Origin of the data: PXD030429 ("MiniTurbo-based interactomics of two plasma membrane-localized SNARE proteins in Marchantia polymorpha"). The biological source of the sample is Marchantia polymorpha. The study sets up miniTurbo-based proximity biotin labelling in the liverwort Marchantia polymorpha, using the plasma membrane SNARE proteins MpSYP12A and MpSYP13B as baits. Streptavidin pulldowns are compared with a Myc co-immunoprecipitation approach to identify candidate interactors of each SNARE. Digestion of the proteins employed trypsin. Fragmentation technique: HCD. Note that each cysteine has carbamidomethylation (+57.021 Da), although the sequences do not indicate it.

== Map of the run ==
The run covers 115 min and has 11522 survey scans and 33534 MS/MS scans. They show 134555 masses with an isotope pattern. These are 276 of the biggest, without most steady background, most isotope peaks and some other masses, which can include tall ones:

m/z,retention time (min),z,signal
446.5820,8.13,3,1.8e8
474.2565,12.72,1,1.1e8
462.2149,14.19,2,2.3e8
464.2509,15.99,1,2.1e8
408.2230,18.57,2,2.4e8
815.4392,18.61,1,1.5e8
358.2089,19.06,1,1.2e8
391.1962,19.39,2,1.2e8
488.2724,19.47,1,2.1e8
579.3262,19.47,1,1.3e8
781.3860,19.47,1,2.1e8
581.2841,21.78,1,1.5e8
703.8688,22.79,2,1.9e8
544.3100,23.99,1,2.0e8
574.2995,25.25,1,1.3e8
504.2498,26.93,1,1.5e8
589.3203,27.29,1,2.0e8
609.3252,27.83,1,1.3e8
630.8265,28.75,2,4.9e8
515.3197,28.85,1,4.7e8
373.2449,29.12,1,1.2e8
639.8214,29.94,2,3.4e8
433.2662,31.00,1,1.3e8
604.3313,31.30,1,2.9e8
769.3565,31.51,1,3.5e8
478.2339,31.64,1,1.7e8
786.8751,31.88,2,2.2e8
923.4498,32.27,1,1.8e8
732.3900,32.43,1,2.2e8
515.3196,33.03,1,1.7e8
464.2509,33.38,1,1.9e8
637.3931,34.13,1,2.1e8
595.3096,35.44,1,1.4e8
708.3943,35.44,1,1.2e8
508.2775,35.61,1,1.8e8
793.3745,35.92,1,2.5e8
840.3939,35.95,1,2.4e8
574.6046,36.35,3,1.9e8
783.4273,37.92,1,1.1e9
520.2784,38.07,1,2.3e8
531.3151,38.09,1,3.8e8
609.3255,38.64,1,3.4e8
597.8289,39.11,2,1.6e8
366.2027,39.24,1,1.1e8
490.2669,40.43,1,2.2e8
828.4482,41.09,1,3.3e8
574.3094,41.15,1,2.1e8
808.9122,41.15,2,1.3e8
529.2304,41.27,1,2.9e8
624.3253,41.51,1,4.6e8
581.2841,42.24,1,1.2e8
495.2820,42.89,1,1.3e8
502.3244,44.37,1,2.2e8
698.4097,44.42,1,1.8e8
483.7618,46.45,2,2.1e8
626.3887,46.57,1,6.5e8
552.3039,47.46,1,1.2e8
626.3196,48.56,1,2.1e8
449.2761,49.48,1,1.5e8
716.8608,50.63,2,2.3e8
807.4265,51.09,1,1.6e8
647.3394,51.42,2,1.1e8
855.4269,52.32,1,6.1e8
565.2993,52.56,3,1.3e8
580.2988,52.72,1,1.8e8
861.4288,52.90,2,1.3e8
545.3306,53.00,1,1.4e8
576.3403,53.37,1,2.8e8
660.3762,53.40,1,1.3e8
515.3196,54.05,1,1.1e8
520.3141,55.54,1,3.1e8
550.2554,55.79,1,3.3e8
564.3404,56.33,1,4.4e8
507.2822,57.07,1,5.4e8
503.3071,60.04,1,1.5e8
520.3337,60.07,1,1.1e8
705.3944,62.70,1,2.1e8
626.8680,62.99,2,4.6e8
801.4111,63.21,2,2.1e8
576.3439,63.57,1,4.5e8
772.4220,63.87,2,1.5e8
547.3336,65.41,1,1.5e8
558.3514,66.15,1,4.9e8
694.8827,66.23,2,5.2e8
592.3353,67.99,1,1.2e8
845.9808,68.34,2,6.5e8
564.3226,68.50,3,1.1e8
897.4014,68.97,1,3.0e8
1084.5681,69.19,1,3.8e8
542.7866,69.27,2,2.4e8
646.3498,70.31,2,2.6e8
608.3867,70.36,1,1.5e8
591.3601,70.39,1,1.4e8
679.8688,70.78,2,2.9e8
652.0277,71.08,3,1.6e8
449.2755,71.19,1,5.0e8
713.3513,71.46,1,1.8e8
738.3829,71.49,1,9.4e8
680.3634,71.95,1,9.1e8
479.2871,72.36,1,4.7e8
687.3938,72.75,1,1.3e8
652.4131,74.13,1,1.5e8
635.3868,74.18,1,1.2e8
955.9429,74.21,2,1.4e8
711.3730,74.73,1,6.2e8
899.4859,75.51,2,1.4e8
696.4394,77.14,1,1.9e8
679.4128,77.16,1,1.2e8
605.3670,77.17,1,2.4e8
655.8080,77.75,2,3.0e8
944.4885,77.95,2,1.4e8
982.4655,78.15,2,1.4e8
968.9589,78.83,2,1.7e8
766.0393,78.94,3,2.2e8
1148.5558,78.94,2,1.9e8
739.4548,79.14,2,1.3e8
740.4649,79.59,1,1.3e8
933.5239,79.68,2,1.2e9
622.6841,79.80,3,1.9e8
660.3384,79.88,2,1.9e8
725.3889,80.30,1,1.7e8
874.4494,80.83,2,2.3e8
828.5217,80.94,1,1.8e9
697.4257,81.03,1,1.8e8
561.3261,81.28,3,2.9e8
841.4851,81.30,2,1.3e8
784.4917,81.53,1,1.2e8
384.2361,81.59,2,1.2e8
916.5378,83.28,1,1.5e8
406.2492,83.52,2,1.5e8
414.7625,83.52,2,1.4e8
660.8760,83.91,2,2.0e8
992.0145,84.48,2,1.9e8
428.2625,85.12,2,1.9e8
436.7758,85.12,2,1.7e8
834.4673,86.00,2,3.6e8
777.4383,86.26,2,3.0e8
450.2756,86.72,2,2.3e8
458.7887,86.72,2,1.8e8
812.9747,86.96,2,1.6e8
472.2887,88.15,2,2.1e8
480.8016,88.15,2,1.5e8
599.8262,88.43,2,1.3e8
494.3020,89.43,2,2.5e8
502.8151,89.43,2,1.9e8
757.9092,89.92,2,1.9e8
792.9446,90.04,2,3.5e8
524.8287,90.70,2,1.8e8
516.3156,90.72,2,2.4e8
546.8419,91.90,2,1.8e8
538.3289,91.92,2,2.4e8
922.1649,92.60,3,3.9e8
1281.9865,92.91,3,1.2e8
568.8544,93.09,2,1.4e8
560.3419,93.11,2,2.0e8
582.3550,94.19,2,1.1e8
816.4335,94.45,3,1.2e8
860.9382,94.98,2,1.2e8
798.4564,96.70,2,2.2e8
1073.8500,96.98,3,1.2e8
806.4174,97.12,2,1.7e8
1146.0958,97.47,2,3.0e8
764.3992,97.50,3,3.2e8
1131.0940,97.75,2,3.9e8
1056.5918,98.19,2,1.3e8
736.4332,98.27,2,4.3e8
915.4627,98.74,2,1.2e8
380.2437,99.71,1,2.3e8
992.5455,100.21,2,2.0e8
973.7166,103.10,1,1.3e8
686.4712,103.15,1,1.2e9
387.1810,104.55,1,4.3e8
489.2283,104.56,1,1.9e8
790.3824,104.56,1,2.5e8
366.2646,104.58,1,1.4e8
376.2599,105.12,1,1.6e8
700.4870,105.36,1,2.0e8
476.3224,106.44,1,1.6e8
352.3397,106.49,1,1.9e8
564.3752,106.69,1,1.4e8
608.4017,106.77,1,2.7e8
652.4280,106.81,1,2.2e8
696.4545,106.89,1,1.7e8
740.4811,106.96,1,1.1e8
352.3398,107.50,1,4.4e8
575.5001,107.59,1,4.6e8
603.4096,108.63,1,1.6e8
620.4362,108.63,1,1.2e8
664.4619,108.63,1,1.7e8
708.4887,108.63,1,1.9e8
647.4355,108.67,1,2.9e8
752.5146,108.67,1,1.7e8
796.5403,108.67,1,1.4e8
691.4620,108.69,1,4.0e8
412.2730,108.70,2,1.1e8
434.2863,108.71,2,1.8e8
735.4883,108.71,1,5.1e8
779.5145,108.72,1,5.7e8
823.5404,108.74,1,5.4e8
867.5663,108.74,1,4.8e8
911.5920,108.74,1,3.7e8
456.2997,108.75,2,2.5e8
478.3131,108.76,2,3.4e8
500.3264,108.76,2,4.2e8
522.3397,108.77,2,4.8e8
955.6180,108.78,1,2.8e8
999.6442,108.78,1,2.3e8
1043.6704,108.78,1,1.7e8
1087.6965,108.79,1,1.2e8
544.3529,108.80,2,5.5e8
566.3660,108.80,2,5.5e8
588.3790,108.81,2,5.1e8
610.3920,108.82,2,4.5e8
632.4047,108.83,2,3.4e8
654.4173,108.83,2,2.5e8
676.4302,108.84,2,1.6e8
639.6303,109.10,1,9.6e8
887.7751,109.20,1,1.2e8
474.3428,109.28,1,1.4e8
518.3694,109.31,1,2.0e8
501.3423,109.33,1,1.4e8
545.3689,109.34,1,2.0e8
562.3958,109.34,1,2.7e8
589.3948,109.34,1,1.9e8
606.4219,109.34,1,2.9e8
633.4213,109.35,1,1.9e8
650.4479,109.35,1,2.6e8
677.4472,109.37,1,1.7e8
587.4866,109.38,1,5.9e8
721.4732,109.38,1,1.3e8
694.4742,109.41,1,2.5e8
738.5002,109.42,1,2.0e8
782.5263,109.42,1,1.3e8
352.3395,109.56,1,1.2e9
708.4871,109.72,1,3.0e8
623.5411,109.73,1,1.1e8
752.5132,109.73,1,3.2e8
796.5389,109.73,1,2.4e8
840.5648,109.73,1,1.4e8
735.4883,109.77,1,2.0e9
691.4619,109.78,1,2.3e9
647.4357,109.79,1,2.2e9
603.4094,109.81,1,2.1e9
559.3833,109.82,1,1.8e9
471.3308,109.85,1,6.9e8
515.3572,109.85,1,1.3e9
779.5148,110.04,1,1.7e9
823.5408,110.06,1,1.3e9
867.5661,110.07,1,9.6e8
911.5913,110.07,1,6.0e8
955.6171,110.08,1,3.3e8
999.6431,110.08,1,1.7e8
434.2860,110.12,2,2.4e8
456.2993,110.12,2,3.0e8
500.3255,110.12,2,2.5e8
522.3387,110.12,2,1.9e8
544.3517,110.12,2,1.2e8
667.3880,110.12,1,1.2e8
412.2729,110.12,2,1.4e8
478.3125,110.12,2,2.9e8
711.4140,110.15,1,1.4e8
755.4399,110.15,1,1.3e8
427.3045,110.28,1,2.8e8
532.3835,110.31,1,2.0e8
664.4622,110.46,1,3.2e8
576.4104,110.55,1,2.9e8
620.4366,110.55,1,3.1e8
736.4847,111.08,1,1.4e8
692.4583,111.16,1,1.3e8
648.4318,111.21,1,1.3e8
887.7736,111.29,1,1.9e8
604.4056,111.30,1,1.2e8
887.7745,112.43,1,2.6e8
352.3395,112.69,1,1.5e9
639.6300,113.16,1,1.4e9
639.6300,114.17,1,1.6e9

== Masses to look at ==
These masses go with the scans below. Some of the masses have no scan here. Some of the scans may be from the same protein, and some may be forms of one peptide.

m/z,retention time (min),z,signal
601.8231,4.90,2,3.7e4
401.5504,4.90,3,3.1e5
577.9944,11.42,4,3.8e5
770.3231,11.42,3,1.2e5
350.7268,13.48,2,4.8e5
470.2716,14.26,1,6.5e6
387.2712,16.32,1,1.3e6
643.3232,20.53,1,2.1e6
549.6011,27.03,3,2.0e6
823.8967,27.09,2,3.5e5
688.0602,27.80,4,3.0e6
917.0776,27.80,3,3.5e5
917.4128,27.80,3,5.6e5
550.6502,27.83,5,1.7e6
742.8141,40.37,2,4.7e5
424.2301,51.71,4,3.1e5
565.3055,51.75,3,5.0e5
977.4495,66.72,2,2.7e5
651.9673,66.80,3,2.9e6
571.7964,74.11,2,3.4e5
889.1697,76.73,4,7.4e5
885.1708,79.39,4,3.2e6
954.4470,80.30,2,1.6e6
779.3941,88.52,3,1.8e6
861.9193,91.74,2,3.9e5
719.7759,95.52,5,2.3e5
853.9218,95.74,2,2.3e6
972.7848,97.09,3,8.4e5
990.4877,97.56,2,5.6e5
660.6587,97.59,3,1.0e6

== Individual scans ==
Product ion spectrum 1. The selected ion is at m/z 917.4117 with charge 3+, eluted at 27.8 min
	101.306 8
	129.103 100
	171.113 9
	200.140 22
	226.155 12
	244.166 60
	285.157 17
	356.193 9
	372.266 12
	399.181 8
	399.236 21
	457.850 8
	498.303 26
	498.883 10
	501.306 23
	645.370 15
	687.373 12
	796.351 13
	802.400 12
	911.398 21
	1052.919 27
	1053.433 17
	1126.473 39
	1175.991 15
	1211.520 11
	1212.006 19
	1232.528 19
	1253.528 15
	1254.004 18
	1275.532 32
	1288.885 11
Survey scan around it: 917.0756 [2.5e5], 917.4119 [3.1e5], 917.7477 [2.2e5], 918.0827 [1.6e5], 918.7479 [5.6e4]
Peak labels: 129.103 [y1-H2O+] | 171.113 [internal-AV] | 200.140 [b2+] | 226.155 [y2-H2O+] | 244.166 [y2+] | 372.266 [y3+] | 399.236 [b5+] | 498.303 [b6+] | 501.306 [y4+] | 645.370 [b7+] | 687.373 [y6+] | 802.400 [y7+] | 911.398 [prec-NH3+++] | 1052.919 [y22++] | 1126.473 [y23++] | 1175.991 [y24++] | 1211.520 [y25++] | 1232.528 [y11+] | 1253.528 [b27++] | 1275.532 [y27++]
Suggested sequence: AKGAAVFGGGGGGGDDKDGEDEDADEKPK at M+1, 0.90
Protein: Uncharacterized protein (AXG93_2651s1200, A0A176WKL9)

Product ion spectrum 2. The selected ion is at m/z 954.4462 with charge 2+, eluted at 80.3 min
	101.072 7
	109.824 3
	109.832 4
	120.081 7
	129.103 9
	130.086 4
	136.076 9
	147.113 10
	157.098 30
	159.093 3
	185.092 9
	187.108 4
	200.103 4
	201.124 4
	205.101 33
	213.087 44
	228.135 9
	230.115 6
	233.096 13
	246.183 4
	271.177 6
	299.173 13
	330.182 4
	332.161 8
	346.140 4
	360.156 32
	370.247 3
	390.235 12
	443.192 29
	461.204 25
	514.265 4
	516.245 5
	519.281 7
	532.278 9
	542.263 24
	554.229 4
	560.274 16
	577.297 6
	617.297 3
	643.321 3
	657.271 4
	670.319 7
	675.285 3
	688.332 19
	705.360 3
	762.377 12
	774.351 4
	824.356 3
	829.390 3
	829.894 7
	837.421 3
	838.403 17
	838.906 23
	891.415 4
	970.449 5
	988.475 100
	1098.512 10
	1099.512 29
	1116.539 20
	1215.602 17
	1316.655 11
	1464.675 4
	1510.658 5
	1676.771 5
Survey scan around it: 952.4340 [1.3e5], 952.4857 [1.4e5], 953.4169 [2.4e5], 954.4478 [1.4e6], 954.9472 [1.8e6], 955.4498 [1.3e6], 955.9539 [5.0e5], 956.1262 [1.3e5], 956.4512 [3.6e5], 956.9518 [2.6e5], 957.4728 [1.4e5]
Peak labels: 101.072 [imm. Q] | 120.081 [imm. F] | 129.103 [y1-H2O+] | 130.086 [y1-NH3+] | 147.113 [y1+] | 159.093 [imm. W] | 185.092 [internal-PD-CO] | 187.108 [internal-SV] | 201.124 [internal-TV] | 205.101 [a2+] | 213.087 [internal-PD] | 228.135 [internal-VQ] | 233.096 [b2+] | 246.183 [y2+] | 360.156 [internal-PDF] | 390.235 [y4+] | 461.204 [internal-PDFT] | 519.281 [y5+] | 560.274 [internal-PDFTV] | 675.285 [b6-H2O+] | 688.332 [y6-NH3+] | 705.360 [y6+] | 762.377 [y7+] | 774.351 [b7-H2O+] | 829.390 [y15-H2O++] | 829.894 [y15-NH3++] | 838.403 [y15++] | 838.906 [y15++ 13C] | 891.415 [y8+] | 988.475 [y9+] | 1098.512 [y10-H2O+] | 1099.512 [y10-NH3+] | 1116.539 [y10+] | 1215.602 [y11+] | 1316.655 [y12+]
Suggested sequence: TMPDFTVQPEGWEGSVK, 0.99
Protein: Uncharacterized protein (AXG93_2651s1200, A0A176WKL9)

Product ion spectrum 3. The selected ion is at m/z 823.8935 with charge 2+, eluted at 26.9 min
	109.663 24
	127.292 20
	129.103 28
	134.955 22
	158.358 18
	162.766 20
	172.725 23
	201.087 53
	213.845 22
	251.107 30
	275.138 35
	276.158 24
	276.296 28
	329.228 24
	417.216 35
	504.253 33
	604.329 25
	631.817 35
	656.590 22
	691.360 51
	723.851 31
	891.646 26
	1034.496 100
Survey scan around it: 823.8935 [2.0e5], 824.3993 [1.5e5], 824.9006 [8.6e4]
Peak labels: 129.103 [y1-H2O+] | 201.087 [b2+] | 276.158 [y2+] | 604.329 [y5+] | 691.360 [y6+] | 723.851 [y13++] | 1034.496 [y9+]
Suggested sequence: AEGQNIDEVSAKEEK, 0.90
Protein: Uncharacterized protein (AXG93_2651s1200, A0A176WKL9)

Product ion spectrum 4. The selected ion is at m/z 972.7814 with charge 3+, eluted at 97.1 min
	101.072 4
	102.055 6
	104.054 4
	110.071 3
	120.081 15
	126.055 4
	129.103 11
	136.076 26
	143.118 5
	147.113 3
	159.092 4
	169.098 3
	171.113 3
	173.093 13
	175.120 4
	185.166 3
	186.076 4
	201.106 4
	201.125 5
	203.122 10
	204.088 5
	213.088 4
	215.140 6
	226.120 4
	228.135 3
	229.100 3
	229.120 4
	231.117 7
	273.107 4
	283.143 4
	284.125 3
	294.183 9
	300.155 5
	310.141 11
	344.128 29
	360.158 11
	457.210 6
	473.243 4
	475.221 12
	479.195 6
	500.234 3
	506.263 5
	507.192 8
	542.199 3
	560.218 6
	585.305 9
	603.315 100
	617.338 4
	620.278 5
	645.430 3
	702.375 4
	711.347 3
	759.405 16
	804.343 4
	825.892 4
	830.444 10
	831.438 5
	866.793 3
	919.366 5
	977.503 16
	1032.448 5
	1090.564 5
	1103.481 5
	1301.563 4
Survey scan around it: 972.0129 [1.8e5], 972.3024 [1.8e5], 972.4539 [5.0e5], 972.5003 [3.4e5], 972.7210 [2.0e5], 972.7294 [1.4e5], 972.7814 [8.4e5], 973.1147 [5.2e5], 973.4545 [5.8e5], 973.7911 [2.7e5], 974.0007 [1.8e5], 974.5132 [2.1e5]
Peak labels: 102.055 [imm. E] | 104.054 [imm. M] | 120.081 [imm. F] | 129.103 [y1-H2O+] | 136.076 [imm. Y] | 147.113 [y1+] | 201.106 [internal-PM-CO] | 201.125 [internal-IS] | 203.122 [a2+] | 213.088 [internal-PD] | 228.135 [internal-AGV] | 229.100 [internal-PM] | 229.120 [internal-VE] | 231.117 [b2+] | 294.183 [y2+] | 300.155 [internal-DIA] | 310.141 [internal-PPD] | 344.128 [internal-PMD] | 360.158 [b3+] | 457.210 [internal-PPDF] | 473.243 [b4+] | 506.263 [y4+] | 507.192 [internal-PMDY] | 585.305 [y5-H2O+] | 603.315 [y5+] | 620.278 [internal-PMDYI] | 702.375 [y6+] | 759.405 [y7+] | 804.343 [b7+] | 830.444 [y8+] | 919.366 [b8+] | 977.503 [y9+] | 1032.448 [b9+] | 1103.481 [b10+] | 1301.563 [b12-H2O+]
Suggested sequence: MVEISDEDIASEPMDYIFAGVPPDFK at M+1, 0.99
Protein: Uncharacterized protein (AXG93_2651s1200, A0A176WKL9)

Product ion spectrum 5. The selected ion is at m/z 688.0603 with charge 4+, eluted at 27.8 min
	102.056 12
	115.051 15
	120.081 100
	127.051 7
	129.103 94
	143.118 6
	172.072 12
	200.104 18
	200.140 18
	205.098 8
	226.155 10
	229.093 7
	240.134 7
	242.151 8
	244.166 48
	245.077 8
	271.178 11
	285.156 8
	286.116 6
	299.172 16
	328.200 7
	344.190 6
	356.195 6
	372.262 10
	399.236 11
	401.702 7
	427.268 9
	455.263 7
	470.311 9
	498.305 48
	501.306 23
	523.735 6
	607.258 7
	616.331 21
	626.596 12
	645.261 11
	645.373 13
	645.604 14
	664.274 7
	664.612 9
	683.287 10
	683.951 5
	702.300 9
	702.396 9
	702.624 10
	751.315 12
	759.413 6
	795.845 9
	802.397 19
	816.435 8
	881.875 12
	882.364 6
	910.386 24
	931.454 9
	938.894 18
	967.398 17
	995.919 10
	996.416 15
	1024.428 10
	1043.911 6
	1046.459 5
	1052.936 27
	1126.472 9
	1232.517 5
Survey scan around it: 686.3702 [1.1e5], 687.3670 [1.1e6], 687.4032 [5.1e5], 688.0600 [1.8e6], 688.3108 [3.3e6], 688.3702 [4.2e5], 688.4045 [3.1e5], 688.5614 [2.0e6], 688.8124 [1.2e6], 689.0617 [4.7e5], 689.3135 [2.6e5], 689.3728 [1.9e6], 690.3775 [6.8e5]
Peak labels: 102.056 [imm. E] | 115.051 [internal-GG] | 120.081 [imm. F] | 129.103 [y1-H2O+] | 172.072 [internal-GGG] | 200.104 [internal-GAA] | 200.140 [b2+] | 205.098 [internal-FG] | 226.155 [y2-H2O+] | 229.093 [internal-GGGG] | 240.134 [b3-NH3+] | 242.151 [y4-H2O++] | 244.166 [y2+] | 245.077 [internal-ED] | 299.172 [internal-GAAV] | 328.200 [b4+] | 344.190 [y6++] | 372.262 [y3+] | 399.236 [b5+] | 401.702 [y7++] | 470.311 [a6+] | 498.305 [b6+] | 501.306 [y4+] | 523.735 [y9++] | 607.258 [y17+++] | 616.331 [y5+] | 645.261 [y19+++] | 645.373 [b7+] | 664.274 [y20+++] | 664.612 [y20+++ 13C] | 683.287 [y21+++] | 702.300 [y22+++] | 702.396 [b8+] | 751.315 [y23+++] | 759.413 [b9+] | 795.845 [y14++] | 802.397 [y7+] | 816.435 [b10+] | 881.875 [y16++] | 910.386 [y17++] | 931.454 [y8+] | 938.894 [y18++] | 967.398 [y19++] | 995.919 [y20++] | 996.416 [y20++ 13C] | 1024.428 [y21++] | 1043.911 [y22-H2O++] | 1046.459 [y9+] | 1052.936 [y22++] | 1126.472 [y23++] | 1232.517 [y11+]
Suggested sequence: AKGAAVFGGGGGGGDDKDGEDEDADEKPK, 0.99
Protein: Uncharacterized protein (AXG93_2651s1200, A0A176WKL9)

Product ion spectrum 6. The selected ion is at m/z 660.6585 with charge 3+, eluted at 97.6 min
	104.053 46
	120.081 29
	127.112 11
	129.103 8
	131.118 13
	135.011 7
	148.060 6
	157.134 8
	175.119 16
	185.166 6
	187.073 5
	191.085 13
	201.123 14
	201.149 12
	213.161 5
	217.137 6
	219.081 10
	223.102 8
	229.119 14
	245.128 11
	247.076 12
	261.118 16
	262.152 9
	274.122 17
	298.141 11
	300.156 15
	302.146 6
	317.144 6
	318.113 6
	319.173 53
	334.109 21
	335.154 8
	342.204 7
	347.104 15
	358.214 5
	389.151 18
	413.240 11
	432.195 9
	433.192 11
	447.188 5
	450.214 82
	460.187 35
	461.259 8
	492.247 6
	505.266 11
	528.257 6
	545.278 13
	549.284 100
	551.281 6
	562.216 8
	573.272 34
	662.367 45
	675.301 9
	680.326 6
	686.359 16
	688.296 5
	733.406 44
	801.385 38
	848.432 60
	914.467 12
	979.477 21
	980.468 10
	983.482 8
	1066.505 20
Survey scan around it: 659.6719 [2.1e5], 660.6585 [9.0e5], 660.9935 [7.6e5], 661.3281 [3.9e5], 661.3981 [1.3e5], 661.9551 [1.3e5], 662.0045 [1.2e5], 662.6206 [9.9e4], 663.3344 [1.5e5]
Peak labels: 104.053 [imm. M] | 175.119 [y1+] | 185.166 [internal-LV-CO] | 187.073 [internal-DA] | 191.085 [internal-SM-CO] | 201.123 [internal-LS] | 213.161 [internal-LV] | 219.081 [internal-SM] | 229.119 [internal-LD] | 245.128 [y2-NH3+] | 247.076 [internal-MD] | 262.152 [y2+] | 274.122 [b2+] | 300.156 [internal-DAI] | 302.146 [y3-NH3+] | 318.113 [internal-MDA] | 319.173 [y3+] | 334.109 [internal-SMD] | 342.204 [internal-ILD] | 347.104 [internal-CDA] | 389.151 [b3+] | 413.240 [internal-DAIL] | 432.195 [a4+] | 433.192 [y4-NH3+] | 450.214 [y4+] | 460.187 [b4+] | 545.278 [a5+] | 549.284 [y5+] | 573.272 [b5+] | 662.367 [y6+] | 686.359 [b6+] | 733.406 [y7+] | 801.385 [b7+] | 848.432 [y8+] | 914.467 [b8+] | 979.477 [y9+] | 983.482 [b9-H2O+] | 1066.505 [y10+]
Suggested sequence: LCDAILDLSMDALVMGSR, 0.99
Protein: UspA domain-containing protein (AXG93_2619s1040, A0A176VP92)

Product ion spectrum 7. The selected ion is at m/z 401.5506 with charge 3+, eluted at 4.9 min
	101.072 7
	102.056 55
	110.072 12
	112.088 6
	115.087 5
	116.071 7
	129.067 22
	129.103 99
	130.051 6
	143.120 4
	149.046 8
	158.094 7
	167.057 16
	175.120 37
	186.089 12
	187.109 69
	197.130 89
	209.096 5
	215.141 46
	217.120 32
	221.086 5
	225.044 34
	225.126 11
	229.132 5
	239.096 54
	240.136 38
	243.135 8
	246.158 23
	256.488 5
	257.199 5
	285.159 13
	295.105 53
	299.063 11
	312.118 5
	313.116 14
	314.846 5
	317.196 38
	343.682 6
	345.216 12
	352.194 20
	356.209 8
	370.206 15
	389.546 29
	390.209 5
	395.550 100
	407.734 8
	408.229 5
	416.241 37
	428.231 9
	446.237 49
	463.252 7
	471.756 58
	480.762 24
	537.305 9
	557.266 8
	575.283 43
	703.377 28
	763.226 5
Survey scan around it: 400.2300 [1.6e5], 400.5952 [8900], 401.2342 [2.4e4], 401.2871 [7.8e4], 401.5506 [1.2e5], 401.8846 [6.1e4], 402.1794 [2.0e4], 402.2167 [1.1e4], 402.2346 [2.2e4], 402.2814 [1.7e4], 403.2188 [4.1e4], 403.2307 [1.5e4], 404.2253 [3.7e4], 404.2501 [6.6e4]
Peak labels: 102.056 [a1+] | 112.088 [imm. R-NH3] | 158.094 [y1-NH3+] | 175.120 [y1+] | 215.141 [a2+] | 225.126 [b2-H2O+] | 229.132 [y2-NH3+] | 243.135 [b2+] | 246.158 [y2+] | 257.199 [internal-KK] | 317.196 [y3+] | 343.682 [y6-NH3++] | 352.194 [y6++] | 370.206 [b6-H2O++] | 395.550 [prec-H2O+++] | 416.241 [y7++] | 428.231 [y4-H2O+] | 446.237 [y4+] | 471.756 [y8-H2O++] | 480.762 [y8++] | 537.305 [y9++] | 557.266 [y5-H2O+] | 575.283 [y5+] | 703.377 [y6+]
Suggested sequence: EIEKKEEAAR, 0.99
Protein: Uncharacterized protein (AXG93_2651s1200, A0A176WKL9)

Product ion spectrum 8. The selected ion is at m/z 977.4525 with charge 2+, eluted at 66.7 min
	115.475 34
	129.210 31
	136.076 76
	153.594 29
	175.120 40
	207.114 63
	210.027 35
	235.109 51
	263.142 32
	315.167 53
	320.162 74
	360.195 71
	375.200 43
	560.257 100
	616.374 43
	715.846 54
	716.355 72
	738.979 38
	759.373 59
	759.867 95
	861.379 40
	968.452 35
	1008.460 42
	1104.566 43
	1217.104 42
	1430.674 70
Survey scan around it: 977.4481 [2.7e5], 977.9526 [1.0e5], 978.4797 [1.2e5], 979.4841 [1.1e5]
Peak labels: 136.076 [imm. Y] | 175.120 [y1+] | 207.114 [a2+] | 235.109 [b2+] | 375.200 [y3+] | 616.374 [y5+] | 715.846 [y12++] | 759.373 [y13++] | 968.452 [prec-H2O++] | 1104.566 [y9+] | 1430.674 [y12+]
Suggested sequence: AYSDSPNDEMIDKLAER, 0.90
Protein: Uncharacterized protein (AXG93_2651s1200, A0A176WKL9)

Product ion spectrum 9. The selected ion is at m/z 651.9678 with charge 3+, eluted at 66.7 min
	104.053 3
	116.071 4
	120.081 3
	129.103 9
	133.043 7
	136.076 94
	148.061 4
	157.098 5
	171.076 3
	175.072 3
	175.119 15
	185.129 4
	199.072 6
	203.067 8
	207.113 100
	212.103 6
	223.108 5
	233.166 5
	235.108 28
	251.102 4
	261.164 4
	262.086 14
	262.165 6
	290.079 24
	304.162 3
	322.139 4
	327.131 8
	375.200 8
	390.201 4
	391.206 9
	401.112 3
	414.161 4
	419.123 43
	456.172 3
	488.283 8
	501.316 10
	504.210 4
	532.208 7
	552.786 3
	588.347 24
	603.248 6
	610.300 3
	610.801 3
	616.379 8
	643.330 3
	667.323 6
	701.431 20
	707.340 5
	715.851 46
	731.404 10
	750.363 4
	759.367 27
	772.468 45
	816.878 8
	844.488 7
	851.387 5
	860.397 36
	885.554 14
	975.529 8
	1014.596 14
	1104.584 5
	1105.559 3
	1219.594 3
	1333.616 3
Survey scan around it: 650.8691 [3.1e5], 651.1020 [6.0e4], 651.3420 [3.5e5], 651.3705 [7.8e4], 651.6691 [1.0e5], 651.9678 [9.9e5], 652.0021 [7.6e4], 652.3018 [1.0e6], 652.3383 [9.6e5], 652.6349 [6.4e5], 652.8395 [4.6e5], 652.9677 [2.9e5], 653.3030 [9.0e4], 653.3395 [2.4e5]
The same neutral mass as scan 8, at another charge and at about the same time. Recurring here: that scan's b2+, y1+, y3+, y5+, y12++ and y13++.
Peak labels: 104.053 [imm. M] | 136.076 [imm. Y] | 175.072 [internal-SD-CO] | 175.119 [y1+] | 185.129 [internal-LA] | 203.067 [internal-SD] | 207.113 [a2+] | 212.103 [internal-PN] | 223.108 [internal-YS-CO] | 235.108 [b2+] | 251.102 [internal-YS] | 304.162 [y2+] | 322.139 [b3+] | 327.131 [internal-PND] | 375.200 [y3+] | 414.161 [internal-DSPN] | 456.172 [internal-PNDE] | 488.283 [y4+] | 552.786 [y9++] | 610.300 [y10++] | 610.801 [y10++ 13C] | 616.379 [y5+] | 667.323 [y11++] | 707.340 [y12-NH3++] | 715.851 [y12++] | 731.404 [y6+] | 750.363 [y13-H2O++] | 759.367 [y13++] | 816.878 [y14++] | 844.488 [y7+] | 851.387 [y15-H2O++] | 860.397 [y15++] | 975.529 [y8+] | 1219.594 [y10+]
Suggested sequence: AYSDSPNDEMIDKLAER, 0.99
Protein: Uncharacterized protein (AXG93_2651s1200, A0A176WKL9)

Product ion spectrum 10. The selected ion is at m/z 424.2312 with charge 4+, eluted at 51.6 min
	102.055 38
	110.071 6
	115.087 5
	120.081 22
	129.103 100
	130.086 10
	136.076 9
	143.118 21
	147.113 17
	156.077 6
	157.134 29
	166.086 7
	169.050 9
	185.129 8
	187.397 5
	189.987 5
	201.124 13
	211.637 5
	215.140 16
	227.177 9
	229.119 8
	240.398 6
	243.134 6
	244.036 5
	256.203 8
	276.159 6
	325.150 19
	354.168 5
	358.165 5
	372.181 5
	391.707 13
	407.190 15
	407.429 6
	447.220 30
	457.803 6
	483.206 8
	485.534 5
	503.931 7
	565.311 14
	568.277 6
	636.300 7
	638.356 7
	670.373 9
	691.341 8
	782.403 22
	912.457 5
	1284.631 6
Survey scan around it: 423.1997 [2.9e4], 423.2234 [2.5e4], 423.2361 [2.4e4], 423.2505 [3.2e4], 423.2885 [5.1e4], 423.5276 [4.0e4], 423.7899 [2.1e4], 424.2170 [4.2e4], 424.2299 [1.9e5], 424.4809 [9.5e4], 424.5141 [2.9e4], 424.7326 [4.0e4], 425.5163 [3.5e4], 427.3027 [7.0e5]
Peak labels: 102.055 [imm. E] | 120.081 [imm. F] | 129.103 [y1-H2O+] | 130.086 [y1-NH3+] | 147.113 [y1+] | 157.134 [a2+] | 185.129 [b2+] | 276.159 [y2+] | 358.165 [internal-VEE] | 391.707 [y7++] | 447.220 [y8-H2O++] | 503.931 [y13+++] | 568.277 [y10-H2O++] | 638.356 [y5+] | 670.373 [b6+] | 691.341 [y12++] | 782.403 [y7+]
Suggested sequence: ALKVEELEGSSKFEK, 0.99
Protein: Protein kinase domain-containing protein (AXG93_1543s1170, A0A176VYQ2)

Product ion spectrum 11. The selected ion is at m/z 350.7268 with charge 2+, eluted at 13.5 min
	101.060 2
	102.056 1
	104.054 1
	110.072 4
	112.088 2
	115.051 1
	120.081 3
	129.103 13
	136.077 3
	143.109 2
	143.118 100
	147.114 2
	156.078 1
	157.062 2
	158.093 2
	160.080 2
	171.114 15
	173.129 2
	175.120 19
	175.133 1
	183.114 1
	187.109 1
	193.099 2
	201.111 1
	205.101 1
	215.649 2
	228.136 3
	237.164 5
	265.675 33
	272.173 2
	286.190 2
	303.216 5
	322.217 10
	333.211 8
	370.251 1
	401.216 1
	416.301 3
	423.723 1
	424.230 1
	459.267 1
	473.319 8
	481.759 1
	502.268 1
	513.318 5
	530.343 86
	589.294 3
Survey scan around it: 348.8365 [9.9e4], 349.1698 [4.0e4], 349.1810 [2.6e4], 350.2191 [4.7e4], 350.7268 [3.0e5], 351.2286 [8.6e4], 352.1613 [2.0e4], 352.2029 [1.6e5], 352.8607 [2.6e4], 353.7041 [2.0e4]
Peak labels: 112.088 [imm. R-NH3] | 115.051 [internal-GG] | 143.118 [a2+] | 158.093 [y1-NH3+] | 171.114 [b2+] | 175.120 [y1+] | 228.136 [b3+] | 237.164 [y4++] | 265.675 [y5++] | 286.190 [y2-NH3+] | 303.216 [y2+] | 322.217 [y6++] | 416.301 [y3+] | 473.319 [y4+] | 513.318 [y5-NH3+] | 530.343 [y5+]
Suggested sequence: GLGGLKR, 0.99
Protein: UspA domain-containing protein (AXG93_2619s1040, A0A176VP92)

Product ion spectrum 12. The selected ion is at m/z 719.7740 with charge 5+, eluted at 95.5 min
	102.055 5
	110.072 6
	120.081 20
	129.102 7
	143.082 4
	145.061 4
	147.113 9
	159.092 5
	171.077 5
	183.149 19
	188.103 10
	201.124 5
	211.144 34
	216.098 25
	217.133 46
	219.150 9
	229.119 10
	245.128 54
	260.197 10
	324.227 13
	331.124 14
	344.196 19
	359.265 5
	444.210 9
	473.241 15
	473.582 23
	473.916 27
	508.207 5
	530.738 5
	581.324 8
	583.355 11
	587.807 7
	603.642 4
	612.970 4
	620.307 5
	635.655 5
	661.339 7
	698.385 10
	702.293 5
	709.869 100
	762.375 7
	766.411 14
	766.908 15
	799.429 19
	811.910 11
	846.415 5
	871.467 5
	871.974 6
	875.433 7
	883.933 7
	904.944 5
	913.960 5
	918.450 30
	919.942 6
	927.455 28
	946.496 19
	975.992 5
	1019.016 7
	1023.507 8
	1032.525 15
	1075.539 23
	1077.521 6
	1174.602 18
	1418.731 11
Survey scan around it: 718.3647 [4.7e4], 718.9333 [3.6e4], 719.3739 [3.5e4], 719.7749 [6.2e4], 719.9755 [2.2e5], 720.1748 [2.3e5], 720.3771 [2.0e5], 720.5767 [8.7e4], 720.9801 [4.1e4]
Peak labels: 102.055 [imm. E] | 110.072 [imm. H] | 120.081 [imm. F] | 129.102 [y1-H2O+] | 145.061 [internal-SG] | 147.113 [y1+] | 159.092 [imm. W] | 183.149 [internal-PL-CO] | 188.103 [a2+] | 201.124 [internal-DL-CO] | 211.144 [internal-PL] | 216.098 [b2+] | 217.133 [internal-PF-CO] | 229.119 [internal-DL] | 245.128 [internal-PF] | 260.197 [y2+] | 324.227 [internal-PLI] | 331.124 [b3+] | 344.196 [internal-PFV] | 359.265 [y3+] | 444.210 [b4+] | 473.241 [internal-PFVE] | 473.582 [y12+++] | 473.916 [y12+++ 13C] | 581.324 [y15+++] | 583.355 [y5+] | 587.807 [y10++] | 620.307 [internal-PFVEF] | 661.339 [y11++] | 698.385 [y6+] | 702.293 [b6+] | 709.869 [y12++] | 762.375 [b13++] | 766.411 [y13++] | 766.908 [y13++ 13C] | 799.429 [y7+] | 811.910 [b14++] | 846.415 [b15-H2O++] | 875.433 [b16-NH3++] | 883.933 [b16++] | 918.450 [b17-H2O++] | 927.455 [b17++] | 946.496 [y8+] | 1023.507 [b19-H2O++] | 1032.525 [b19++] | 1075.539 [y9+] | 1174.602 [y10+] | 1418.731 [y12+]
Suggested sequence: NTDLEESKIHLWGVSGSPLIPFVEFTDSHVLK, 0.99
Protein: UspA domain-containing protein (AXG93_2619s1040, A0A176VP92)

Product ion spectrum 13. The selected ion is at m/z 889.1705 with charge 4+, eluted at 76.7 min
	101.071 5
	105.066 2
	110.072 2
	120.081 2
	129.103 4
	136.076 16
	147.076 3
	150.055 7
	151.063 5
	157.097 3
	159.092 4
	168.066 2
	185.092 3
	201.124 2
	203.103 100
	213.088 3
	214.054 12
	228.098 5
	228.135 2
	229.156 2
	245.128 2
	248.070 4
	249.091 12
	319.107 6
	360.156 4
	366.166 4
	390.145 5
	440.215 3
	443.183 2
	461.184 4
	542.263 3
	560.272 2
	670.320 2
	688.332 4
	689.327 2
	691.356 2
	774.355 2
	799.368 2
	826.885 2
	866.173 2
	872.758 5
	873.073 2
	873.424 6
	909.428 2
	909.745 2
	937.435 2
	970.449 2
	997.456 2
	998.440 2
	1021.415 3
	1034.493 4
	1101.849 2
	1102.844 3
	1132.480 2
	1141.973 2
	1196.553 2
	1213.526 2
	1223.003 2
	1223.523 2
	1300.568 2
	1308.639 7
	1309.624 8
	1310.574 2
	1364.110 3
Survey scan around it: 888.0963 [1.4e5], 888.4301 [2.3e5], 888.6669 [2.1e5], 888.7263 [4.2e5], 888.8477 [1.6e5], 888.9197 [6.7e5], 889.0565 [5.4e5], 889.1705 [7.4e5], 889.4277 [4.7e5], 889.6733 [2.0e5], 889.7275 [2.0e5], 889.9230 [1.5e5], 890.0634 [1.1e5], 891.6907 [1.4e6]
Peak labels: none
Suggested sequence: no confident match

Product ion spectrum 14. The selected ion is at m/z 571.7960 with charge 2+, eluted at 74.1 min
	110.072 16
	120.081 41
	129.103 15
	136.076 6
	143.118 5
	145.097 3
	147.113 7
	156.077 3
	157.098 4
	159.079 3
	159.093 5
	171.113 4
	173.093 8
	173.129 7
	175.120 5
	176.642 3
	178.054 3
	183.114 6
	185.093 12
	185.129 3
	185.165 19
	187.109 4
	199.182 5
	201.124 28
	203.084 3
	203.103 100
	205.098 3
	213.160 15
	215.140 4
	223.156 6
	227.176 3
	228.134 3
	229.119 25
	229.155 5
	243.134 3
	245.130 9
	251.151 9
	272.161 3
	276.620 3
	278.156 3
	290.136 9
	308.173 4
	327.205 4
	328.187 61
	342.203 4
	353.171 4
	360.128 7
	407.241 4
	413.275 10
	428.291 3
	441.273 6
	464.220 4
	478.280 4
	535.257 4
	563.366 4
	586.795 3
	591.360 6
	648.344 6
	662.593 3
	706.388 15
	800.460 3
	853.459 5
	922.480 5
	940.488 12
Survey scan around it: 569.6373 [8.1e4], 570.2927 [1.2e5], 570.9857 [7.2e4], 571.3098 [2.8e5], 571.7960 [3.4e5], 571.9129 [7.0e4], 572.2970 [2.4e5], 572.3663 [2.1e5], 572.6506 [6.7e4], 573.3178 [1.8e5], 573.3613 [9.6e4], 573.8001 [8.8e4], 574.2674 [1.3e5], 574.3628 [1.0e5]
Peak labels: 110.072 [imm. H] | 120.081 [imm. F] | 129.103 [internal-GV-CO] | 143.118 [internal-IG-CO] | 157.098 [internal-GV] | 171.113 [internal-IG] | 185.093 [y2-H2O+] | 185.129 [internal-AL] | 201.124 [internal-LD-CO] | 203.103 [y2+] | 223.156 [a2+] | 228.134 [internal-GVA] | 229.119 [internal-LD] | 251.151 [b2+] | 290.136 [y3+] | 308.173 [b3+] | 407.241 [b4+] | 478.280 [b5+] | 563.366 [a6+] | 591.360 [b6+] | 706.388 [b7+] | 853.459 [b8+] | 922.480 [b9-H2O+] | 940.488 [b9+]
Suggested sequence: HIGVALDFSPS, 0.99
Protein: UspA domain-containing protein (AXG93_2619s1040, A0A176VP92)

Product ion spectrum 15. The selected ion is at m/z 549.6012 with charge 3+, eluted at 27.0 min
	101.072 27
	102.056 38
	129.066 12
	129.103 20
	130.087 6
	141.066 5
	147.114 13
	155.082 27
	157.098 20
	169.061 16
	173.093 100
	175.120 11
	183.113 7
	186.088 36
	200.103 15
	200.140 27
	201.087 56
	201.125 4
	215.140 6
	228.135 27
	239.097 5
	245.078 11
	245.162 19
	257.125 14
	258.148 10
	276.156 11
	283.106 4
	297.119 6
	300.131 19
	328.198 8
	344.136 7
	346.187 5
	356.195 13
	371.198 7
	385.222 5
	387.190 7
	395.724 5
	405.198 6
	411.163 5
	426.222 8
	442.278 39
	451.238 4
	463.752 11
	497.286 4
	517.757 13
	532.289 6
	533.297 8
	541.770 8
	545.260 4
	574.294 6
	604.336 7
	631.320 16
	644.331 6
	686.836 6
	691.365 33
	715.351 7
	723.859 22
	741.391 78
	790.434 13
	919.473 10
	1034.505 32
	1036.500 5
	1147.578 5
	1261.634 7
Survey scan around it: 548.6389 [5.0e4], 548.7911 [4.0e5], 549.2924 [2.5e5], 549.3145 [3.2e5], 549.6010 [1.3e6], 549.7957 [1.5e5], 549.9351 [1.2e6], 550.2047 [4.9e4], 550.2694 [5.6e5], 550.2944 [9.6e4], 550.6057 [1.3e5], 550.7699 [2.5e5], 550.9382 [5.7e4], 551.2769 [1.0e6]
Same neutral mass as scan 3, in a different charge state and at about the same time. Shared peaks include that scan's b2+, y2+, y5+, y6+, y9+ and y13++.
Peak labels: 101.072 [imm. Q] | 102.056 [imm. E] | 129.103 [y1-H2O+] | 130.087 [y1-NH3+] | 147.114 [y1+] | 173.093 [a2+] | 186.088 [internal-GQ] | 200.140 [internal-AK] | 201.087 [b2+] | 228.135 [internal-NI] | 245.078 [internal-DE] | 258.148 [y2-H2O+] | 276.156 [y2+] | 300.131 [internal-GQN] | 346.187 [y6++] | 356.195 [internal-QNI] | 387.190 [y3-H2O+] | 395.724 [y7++] | 405.198 [y3+] | 451.238 [y8-H2O++] | 517.757 [y9++] | 533.297 [y4+] | 574.294 [y10++] | 604.336 [y5+] | 631.320 [y11++] | 686.836 [y12-NH3++] | 691.365 [y6+] | 715.351 [y13-NH3++] | 723.859 [y13++] | 790.434 [y7+] | 919.473 [y8+] | 1034.505 [y9+] | 1147.578 [y10+] | 1261.634 [y11+]
Suggested sequence: AEGQNIDEVSAKEEK, 0.99
Protein: Uncharacterized protein (AXG93_2651s1200, A0A176WKL9)

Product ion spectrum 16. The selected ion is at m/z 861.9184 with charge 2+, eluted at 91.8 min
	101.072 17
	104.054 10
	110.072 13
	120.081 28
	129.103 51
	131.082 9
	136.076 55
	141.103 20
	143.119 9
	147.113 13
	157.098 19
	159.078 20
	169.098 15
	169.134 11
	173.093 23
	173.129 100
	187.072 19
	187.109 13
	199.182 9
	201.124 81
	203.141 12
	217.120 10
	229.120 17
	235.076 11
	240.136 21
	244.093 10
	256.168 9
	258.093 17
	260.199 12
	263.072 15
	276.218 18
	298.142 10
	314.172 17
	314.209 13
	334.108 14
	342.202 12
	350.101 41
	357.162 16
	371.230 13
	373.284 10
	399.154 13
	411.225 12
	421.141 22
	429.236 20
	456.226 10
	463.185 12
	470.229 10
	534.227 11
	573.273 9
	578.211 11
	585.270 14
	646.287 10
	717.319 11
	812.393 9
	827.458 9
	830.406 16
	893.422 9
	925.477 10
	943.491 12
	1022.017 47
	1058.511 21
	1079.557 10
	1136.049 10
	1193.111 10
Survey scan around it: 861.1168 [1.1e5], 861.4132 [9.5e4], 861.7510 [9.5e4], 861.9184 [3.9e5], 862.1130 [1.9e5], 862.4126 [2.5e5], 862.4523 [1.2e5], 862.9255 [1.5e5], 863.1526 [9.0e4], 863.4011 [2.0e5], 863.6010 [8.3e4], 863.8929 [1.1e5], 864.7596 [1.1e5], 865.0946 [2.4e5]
Peak labels: 104.054 [imm. M] | 203.141 [y2+] | 240.136 [b2-H2O+] | 371.230 [b3+] | 534.227 [y5-H2O+] | 646.287 [b5+] | 717.319 [b6+] | 812.393 [b7-H2O+] | 830.406 [b7+] | 893.422 [y8+] | 925.477 [b8-H2O+] | 943.491 [b8+] | 1058.511 [b9+]
Suggested sequence: EKLCDAILDLSM(ox)DAL, 0.90
Protein: UspA domain-containing protein (AXG93_2619s1040, A0A176VP92)

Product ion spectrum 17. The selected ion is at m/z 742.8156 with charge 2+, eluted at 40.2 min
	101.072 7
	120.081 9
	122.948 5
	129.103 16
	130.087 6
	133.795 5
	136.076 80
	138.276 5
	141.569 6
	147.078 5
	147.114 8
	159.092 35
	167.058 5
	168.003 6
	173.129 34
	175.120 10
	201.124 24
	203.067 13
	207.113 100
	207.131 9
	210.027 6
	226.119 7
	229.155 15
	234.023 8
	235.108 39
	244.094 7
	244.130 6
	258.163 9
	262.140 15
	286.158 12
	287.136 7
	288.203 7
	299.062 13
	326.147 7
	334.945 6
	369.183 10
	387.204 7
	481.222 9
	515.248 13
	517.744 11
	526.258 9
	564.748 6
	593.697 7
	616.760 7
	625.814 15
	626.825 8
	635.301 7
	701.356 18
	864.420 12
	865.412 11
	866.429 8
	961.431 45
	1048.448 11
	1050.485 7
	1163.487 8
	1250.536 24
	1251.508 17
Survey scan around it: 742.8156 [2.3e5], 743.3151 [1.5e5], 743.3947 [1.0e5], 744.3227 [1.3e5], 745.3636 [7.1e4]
Compared with scan 9, the neutral mass is about 469.26 Da lighter. Recurring here: that scan's b2+. Moved by the same mass, divided by the ion's charge: that scan's y5+ to 147.114 (y1+ here), y6+ to 262.140 (y2+ here), y12++ to 481.222 (y8++ here).
Peak labels: 129.103 [y1-H2O+] | 130.087 [y1-NH3+] | 136.076 [imm. Y] | 147.114 [y1+] | 203.067 [internal-SD] | 207.113 [a2+] | 235.108 [b2+] | 244.130 [y2-H2O+] | 262.140 [y2+] | 481.222 [y8++] | 616.760 [y11-H2O++] | 635.301 [y5+] | 961.431 [y8+] | 1048.448 [y9+] | 1163.487 [y10+] | 1250.536 [y11+]
Suggested sequence: AYSDSPNDEMIDK, 0.99
Protein: Uncharacterized protein (AXG93_2651s1200, A0A176WKL9)

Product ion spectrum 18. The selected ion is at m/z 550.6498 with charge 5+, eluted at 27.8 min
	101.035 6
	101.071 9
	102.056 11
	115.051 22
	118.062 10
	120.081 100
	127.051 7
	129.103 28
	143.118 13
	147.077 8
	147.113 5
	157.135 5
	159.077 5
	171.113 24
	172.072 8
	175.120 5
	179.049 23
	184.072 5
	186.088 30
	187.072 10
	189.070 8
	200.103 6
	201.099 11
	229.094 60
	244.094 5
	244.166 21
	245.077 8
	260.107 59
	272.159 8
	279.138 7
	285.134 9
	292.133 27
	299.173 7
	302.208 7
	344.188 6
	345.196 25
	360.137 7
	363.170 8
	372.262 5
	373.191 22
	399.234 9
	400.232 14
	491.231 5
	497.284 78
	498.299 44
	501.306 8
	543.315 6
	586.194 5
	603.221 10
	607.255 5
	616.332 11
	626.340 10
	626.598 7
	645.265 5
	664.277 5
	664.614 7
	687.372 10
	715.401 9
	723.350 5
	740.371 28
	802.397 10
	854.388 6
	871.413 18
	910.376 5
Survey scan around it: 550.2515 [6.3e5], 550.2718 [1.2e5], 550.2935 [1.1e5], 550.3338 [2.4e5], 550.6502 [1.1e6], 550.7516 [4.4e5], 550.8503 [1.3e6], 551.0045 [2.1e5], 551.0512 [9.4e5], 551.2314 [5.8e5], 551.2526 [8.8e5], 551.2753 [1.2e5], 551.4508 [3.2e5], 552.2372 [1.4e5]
The same neutral mass as scan 5, in a different charge state and at about the same time. The peaks in common include that scan's y4+, y5+, y6++, y7+, y17++, y17+++, y19+++ and y20+++.
Peak labels: 102.056 [imm. E] | 120.081 [imm. F] | 129.103 [y1-H2O+] | 147.113 [y1+] | 172.072 [internal-GGG] | 200.103 [internal-GAA] | 229.094 [internal-GGGG] | 244.166 [y2+] | 299.173 [internal-GAAV] | 344.188 [y6++] | 372.262 [y3+] | 399.234 [b5+] | 501.306 [y4+] | 607.255 [y17+++] | 616.332 [y5+] | 645.265 [y19+++] | 664.277 [y20+++] | 664.614 [y20+++ 13C] | 687.372 [y6+] | 802.397 [y7+] | 910.376 [y17++]
Suggested sequence: AKGAAVFGGGGGGGDDKDGEDEDADEKPK, 0.90
Protein: Uncharacterized protein (AXG93_2651s1200, A0A176WKL9)

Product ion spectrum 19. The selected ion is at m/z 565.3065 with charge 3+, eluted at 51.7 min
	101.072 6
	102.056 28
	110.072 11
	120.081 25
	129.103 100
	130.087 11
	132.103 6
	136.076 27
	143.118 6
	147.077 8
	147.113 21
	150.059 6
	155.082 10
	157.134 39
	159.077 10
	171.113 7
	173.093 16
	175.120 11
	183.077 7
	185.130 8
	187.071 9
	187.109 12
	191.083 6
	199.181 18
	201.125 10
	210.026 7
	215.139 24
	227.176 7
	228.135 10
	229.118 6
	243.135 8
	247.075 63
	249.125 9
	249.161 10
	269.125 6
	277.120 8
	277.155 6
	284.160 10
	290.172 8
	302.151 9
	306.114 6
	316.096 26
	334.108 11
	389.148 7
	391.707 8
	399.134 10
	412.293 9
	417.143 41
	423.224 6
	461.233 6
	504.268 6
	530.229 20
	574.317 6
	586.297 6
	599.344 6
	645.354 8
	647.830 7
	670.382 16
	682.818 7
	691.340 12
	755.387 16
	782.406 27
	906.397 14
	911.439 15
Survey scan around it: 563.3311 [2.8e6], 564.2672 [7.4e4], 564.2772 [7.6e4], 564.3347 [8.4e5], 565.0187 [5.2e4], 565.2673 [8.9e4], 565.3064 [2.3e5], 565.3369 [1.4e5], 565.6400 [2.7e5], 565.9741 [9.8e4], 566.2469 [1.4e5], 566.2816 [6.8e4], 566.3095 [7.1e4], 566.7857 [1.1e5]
The same neutral mass as scan 10, in a different charge state and at about the same time. Recurring here: that scan's b2+, b6+, y1+, y7+, y7++ and y12++.
Peak labels: 102.056 [imm. E] | 120.081 [imm. F] | 129.103 [y1-H2O+] | 130.087 [y1-NH3+] | 147.113 [y1+] | 157.134 [a2+] | 185.130 [b2+] | 391.707 [y7++] | 412.293 [b4+] | 423.224 [y3+] | 461.233 [y12+++] | 670.382 [b6+] | 691.340 [y12++] | 755.387 [y13++] | 782.406 [y7+] | 911.439 [y8+]
Suggested sequence: ALKVEELEGSSKFEK, 0.99
Protein: Protein kinase domain-containing protein (AXG93_1543s1170, A0A176VYQ2)

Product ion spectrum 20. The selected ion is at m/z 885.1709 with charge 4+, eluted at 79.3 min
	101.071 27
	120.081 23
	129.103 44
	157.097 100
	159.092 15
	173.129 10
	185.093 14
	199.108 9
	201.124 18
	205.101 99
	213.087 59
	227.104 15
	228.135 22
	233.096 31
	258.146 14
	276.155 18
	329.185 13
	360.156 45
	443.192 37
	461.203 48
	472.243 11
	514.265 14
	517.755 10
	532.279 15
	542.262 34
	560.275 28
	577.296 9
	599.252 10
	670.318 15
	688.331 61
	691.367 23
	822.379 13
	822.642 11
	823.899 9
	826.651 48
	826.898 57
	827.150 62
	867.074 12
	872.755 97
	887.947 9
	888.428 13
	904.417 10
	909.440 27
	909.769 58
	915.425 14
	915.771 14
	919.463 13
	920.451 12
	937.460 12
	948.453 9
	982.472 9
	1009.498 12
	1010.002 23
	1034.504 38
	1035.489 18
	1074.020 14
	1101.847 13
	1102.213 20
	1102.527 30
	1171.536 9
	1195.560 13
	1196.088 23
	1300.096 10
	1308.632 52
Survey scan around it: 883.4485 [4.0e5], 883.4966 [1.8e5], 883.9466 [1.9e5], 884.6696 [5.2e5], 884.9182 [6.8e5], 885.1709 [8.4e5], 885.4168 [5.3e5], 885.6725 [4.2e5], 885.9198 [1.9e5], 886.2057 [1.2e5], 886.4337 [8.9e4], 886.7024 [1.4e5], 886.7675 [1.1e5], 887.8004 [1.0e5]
Peak labels: 101.071 [imm. Q] | 120.081 [imm. F] | 129.103 [y1-H2O+] | 159.092 [imm. W] | 205.101 [a2+] | 233.096 [b2+] | 258.146 [y2-H2O+] | 276.155 [y2+] | 360.156 [internal-PDF] | 461.203 [internal-PDFT] | 517.755 [y9++] | 560.275 [internal-PDFTV] | 688.331 [internal-PDFTVQ] | 691.367 [y6+] | 823.899 [y15++] | 826.651 [y30++++] | 826.898 [y30++++ 13C] | 827.150 [y30++++ 13C2] | 872.755 [y24+++] | 887.947 [y16++] | 915.425 [y25+++] | 919.463 [y8+] | 937.460 [y17++] | 948.453 [y26+++] | 1009.498 [y19++] | 1010.002 [y19++ 13C] | 1034.504 [y9+] | 1074.020 [y20++] | 1101.847 [y30+++] | 1195.560 [y22++] | 1300.096 [b24-H2O++] | 1308.632 [y24++]
Suggested sequence: TMPDFTVQPEGWEGSVKAEGQNIDEVSAKEEK at M+2, 0.85 / something else, 0.15
Protein: Uncharacterized protein (AXG93_2651s1200, A0A176WKL9)

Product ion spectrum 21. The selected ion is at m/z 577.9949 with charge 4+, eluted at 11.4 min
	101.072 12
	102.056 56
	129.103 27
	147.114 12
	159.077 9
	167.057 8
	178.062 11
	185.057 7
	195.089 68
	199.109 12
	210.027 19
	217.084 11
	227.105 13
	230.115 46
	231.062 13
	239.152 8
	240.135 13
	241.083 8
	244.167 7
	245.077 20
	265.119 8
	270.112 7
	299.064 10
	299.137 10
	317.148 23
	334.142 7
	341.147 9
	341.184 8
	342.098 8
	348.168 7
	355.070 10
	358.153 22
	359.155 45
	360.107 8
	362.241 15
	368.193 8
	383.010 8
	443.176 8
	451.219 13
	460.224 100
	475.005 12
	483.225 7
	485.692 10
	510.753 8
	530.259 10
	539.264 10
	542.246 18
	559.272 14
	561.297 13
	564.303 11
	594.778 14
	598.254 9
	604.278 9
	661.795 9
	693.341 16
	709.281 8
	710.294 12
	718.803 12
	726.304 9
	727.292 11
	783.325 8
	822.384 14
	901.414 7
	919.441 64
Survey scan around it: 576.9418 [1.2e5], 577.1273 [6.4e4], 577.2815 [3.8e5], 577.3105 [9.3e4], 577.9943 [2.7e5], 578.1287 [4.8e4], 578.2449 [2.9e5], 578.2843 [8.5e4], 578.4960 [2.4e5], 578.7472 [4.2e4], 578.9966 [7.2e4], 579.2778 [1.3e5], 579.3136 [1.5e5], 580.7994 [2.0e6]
Peak labels: 101.072 [a1+] | 102.056 [imm. E] | 129.103 [y1-H2O+] | 147.114 [y1+] | 159.077 [internal-GT] | 199.109 [internal-TP] | 217.084 [internal-ES] | 227.105 [internal-PE] | 231.062 [internal-DD] | 239.152 [b2-H2O+] | 240.135 [b2-NH3+] | 245.077 [internal-DE] | 299.137 [b5-H2O++] | 342.098 [internal-DDE-H2O] | 360.107 [internal-DDE] | 362.241 [y3+] | 368.193 [b3-NH3+] | 443.176 [internal-PEES] | 451.219 [y8-H2O++] | 460.224 [y8++] | 483.225 [b4-NH3+] | 485.692 [b8-H2O++] | 510.753 [y9++] | 530.259 [y10-H2O++] | 539.264 [y10++] | 564.303 [y5+] | 594.778 [y11-H2O++] | 598.254 [b5-NH3+] | 693.341 [y6+] | 710.294 [y13-NH3++] | 718.803 [y13++] | 726.304 [b6-H2O+] | 727.292 [b6-NH3+] | 783.325 [y14++] | 822.384 [y7+] | 901.414 [y8-H2O+] | 919.441 [y8+]
Suggested sequence: QKQDDEEDDEGTPEESDKSK, 0.99
Protein: HMG box domain-containing protein (AXG93_777s1140, A0A176VRX4)

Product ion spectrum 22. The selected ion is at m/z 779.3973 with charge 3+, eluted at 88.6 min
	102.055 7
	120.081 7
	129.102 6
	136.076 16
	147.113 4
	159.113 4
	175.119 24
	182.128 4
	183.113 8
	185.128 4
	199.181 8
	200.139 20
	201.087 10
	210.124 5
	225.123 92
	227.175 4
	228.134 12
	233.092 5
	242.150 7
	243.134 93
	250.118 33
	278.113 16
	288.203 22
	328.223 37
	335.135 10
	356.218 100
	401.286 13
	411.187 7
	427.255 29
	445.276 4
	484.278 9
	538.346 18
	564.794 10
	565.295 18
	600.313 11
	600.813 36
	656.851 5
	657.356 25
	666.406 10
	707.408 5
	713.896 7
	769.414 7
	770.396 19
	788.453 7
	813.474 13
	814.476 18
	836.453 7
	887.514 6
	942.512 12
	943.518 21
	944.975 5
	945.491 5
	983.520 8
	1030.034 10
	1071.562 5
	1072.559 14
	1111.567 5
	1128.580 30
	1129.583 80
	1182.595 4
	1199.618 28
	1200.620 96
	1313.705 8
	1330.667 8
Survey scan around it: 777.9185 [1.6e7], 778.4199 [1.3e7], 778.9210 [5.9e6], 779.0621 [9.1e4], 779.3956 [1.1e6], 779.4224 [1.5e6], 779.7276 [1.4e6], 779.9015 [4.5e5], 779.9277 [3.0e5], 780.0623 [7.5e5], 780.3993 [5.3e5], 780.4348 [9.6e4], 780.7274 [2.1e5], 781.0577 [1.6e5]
Peak labels: 102.055 [imm. E] | 129.102 [y1-H2O+] | 136.076 [imm. Y] | 147.113 [y1+] | 250.118 [a2+] | 278.113 [b2+] | 335.135 [b3+] | 713.896 [y13-NH3++] | 788.453 [y7+] | 887.514 [y8+] | 944.975 [y17++] | 1030.034 [y19++] | 1111.567 [y20++]
Suggested sequence: NYGLDSNEEVNTLVAEALKEK, 0.90
Protein: UspA domain-containing protein (AXG93_2619s1040, A0A176VP92)

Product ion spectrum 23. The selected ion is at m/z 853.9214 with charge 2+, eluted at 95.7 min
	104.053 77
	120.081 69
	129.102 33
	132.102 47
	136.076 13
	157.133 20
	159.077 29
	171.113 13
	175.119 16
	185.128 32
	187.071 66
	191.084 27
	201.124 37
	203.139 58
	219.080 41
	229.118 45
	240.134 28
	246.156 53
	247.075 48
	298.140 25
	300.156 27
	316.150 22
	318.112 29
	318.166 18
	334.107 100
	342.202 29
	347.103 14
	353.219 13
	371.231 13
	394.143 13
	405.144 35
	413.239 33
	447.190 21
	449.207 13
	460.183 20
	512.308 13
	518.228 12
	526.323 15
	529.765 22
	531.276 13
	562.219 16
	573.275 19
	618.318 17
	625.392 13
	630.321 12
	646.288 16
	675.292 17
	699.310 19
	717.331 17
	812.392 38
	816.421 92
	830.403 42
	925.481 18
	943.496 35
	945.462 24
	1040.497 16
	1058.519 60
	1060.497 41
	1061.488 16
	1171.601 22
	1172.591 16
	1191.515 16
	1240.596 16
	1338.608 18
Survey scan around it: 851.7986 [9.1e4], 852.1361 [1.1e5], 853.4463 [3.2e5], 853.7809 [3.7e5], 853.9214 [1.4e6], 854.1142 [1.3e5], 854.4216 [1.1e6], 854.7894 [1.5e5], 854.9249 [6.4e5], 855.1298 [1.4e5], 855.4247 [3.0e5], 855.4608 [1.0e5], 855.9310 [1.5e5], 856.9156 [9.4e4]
Relative to scan 16, this peptide measures about 15.99 Da lighter. The peaks in common include scan 16's b3+, b5+, b6+, b7+, b8+, b9+ and y2+.
Peak labels: 104.053 [imm. M] | 132.102 [y1+] | 185.128 [y2-H2O+] | 203.139 [y2+] | 240.134 [b2-H2O+] | 298.140 [internal-DLS-H2O] | 300.156 [y3-H2O+] | 316.150 [internal-DLS] | 318.112 [internal-MDA] | 318.166 [y3+] | 334.107 [internal-SMD] | 342.202 [internal-ILD] | 347.103 [internal-CDA] | 353.219 [b3-H2O+] | 371.231 [b3+] | 405.144 [internal-SMDA] | 413.239 [internal-DAIL] | 447.190 [internal-DLSM] | 449.207 [y4+] | 518.228 [y5-H2O+] | 529.765 [b9++] | 646.288 [b5+] | 699.310 [b6-H2O+] | 717.331 [b6+] | 812.392 [b7-H2O+] | 830.403 [b7+] | 925.481 [b8-H2O+] | 943.496 [b8+] | 1058.519 [b9+] | 1171.601 [b10+]
Suggested sequence: EKLCDAILDLSMDAL, 0.99
Protein: UspA domain-containing protein (AXG93_2619s1040, A0A176VP92)

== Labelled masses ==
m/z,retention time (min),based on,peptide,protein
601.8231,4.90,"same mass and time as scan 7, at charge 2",EIEKKEEAAR,Uncharacterized protein (A0A176WKL9)
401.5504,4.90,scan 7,EIEKKEEAAR,Uncharacterized protein (A0A176WKL9)
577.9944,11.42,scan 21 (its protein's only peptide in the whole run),QKQDDEEDDEGTPEESDKSK,HMG box domain-containing protein (A0A176VRX4) (rests on one peptide)
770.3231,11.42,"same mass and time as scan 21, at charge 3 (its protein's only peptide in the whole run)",QKQDDEEDDEGTPEESDKSK,HMG box domain-containing protein (A0A176VRX4) (rests on one peptide)
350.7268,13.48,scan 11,GLGGLKR,UspA domain-containing protein (A0A176VP92)
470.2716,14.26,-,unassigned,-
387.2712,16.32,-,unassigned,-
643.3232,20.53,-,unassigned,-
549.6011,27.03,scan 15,AEGQNIDEVSAKEEK,Uncharacterized protein (A0A176WKL9)
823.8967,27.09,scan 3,AEGQNIDEVSAKEEK,Uncharacterized protein (A0A176WKL9)
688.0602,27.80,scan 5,AKGAAVFGGGGGGGDDKDGEDEDADEKPK,Uncharacterized protein (A0A176WKL9)
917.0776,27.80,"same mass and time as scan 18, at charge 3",AKGAAVFGGGGGGGDDKDGEDEDADEKPK,Uncharacterized protein (A0A176WKL9)
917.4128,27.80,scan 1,AKGAAVFGGGGGGGDDKDGEDEDADEKPK at M+1,Uncharacterized protein (A0A176WKL9)
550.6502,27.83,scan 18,AKGAAVFGGGGGGGDDKDGEDEDADEKPK,Uncharacterized protein (A0A176WKL9)
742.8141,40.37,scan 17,AYSDSPNDEMIDK,Uncharacterized protein (A0A176WKL9)
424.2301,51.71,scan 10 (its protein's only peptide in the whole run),ALKVEELEGSSKFEK,Protein kinase domain-containing protein (A0A176VYQ2) (rests on one peptide)
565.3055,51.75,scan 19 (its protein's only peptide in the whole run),ALKVEELEGSSKFEK,Protein kinase domain-containing protein (A0A176VYQ2) (rests on one peptide)
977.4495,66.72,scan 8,AYSDSPNDEMIDKLAER,Uncharacterized protein (A0A176WKL9)
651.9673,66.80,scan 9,AYSDSPNDEMIDKLAER,Uncharacterized protein (A0A176WKL9)
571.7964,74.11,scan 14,HIGVALDFSPS,UspA domain-containing protein (A0A176VP92)
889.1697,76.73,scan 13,unassigned,-
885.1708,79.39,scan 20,TMPDFTVQPEGWEGSVKAEGQNIDEVSAKEEK at M+2,Uncharacterized protein (A0A176WKL9)
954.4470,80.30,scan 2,TMPDFTVQPEGWEGSVK,Uncharacterized protein (A0A176WKL9)
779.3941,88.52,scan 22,NYGLDSNEEVNTLVAEALKEK,UspA domain-containing protein (A0A176VP92)
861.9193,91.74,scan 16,EKLCDAILDLSM(ox)DAL,UspA domain-containing protein (A0A176VP92)
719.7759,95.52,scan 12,NTDLEESKIHLWGVSGSPLIPFVEFTDSHVLK,UspA domain-containing protein (A0A176VP92)
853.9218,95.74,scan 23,EKLCDAILDLSMDAL,UspA domain-containing protein (A0A176VP92)
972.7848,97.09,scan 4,MVEISDEDIASEPMDYIFAGVPPDFK at M+1,Uncharacterized protein (A0A176WKL9)
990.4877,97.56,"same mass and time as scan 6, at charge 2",LCDAILDLSMDALVMGSR,UspA domain-containing protein (A0A176VP92)
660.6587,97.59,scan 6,LCDAILDLSMDALVMGSR,UspA domain-containing protein (A0A176VP92)

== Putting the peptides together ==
- Scans 1, 2, 3, 4, 5, 7, 8, 9, 15, 17, 18 and 20: 8 peptides of Uncharacterized protein (AXG93_2651s1200, A0A176WKL9). These scans cover residues 56-84, 90-115, 130-146, 162-171 and 241-272 of its 363 residues.
- Scans 6, 11, 12, 14, 16, 22 and 23: 6 peptides of UspA domain-containing protein (AXG93_2619s1040, A0A176VP92). These scans cover residues 5-15, 42-94 and 109-135 of its 164 residues.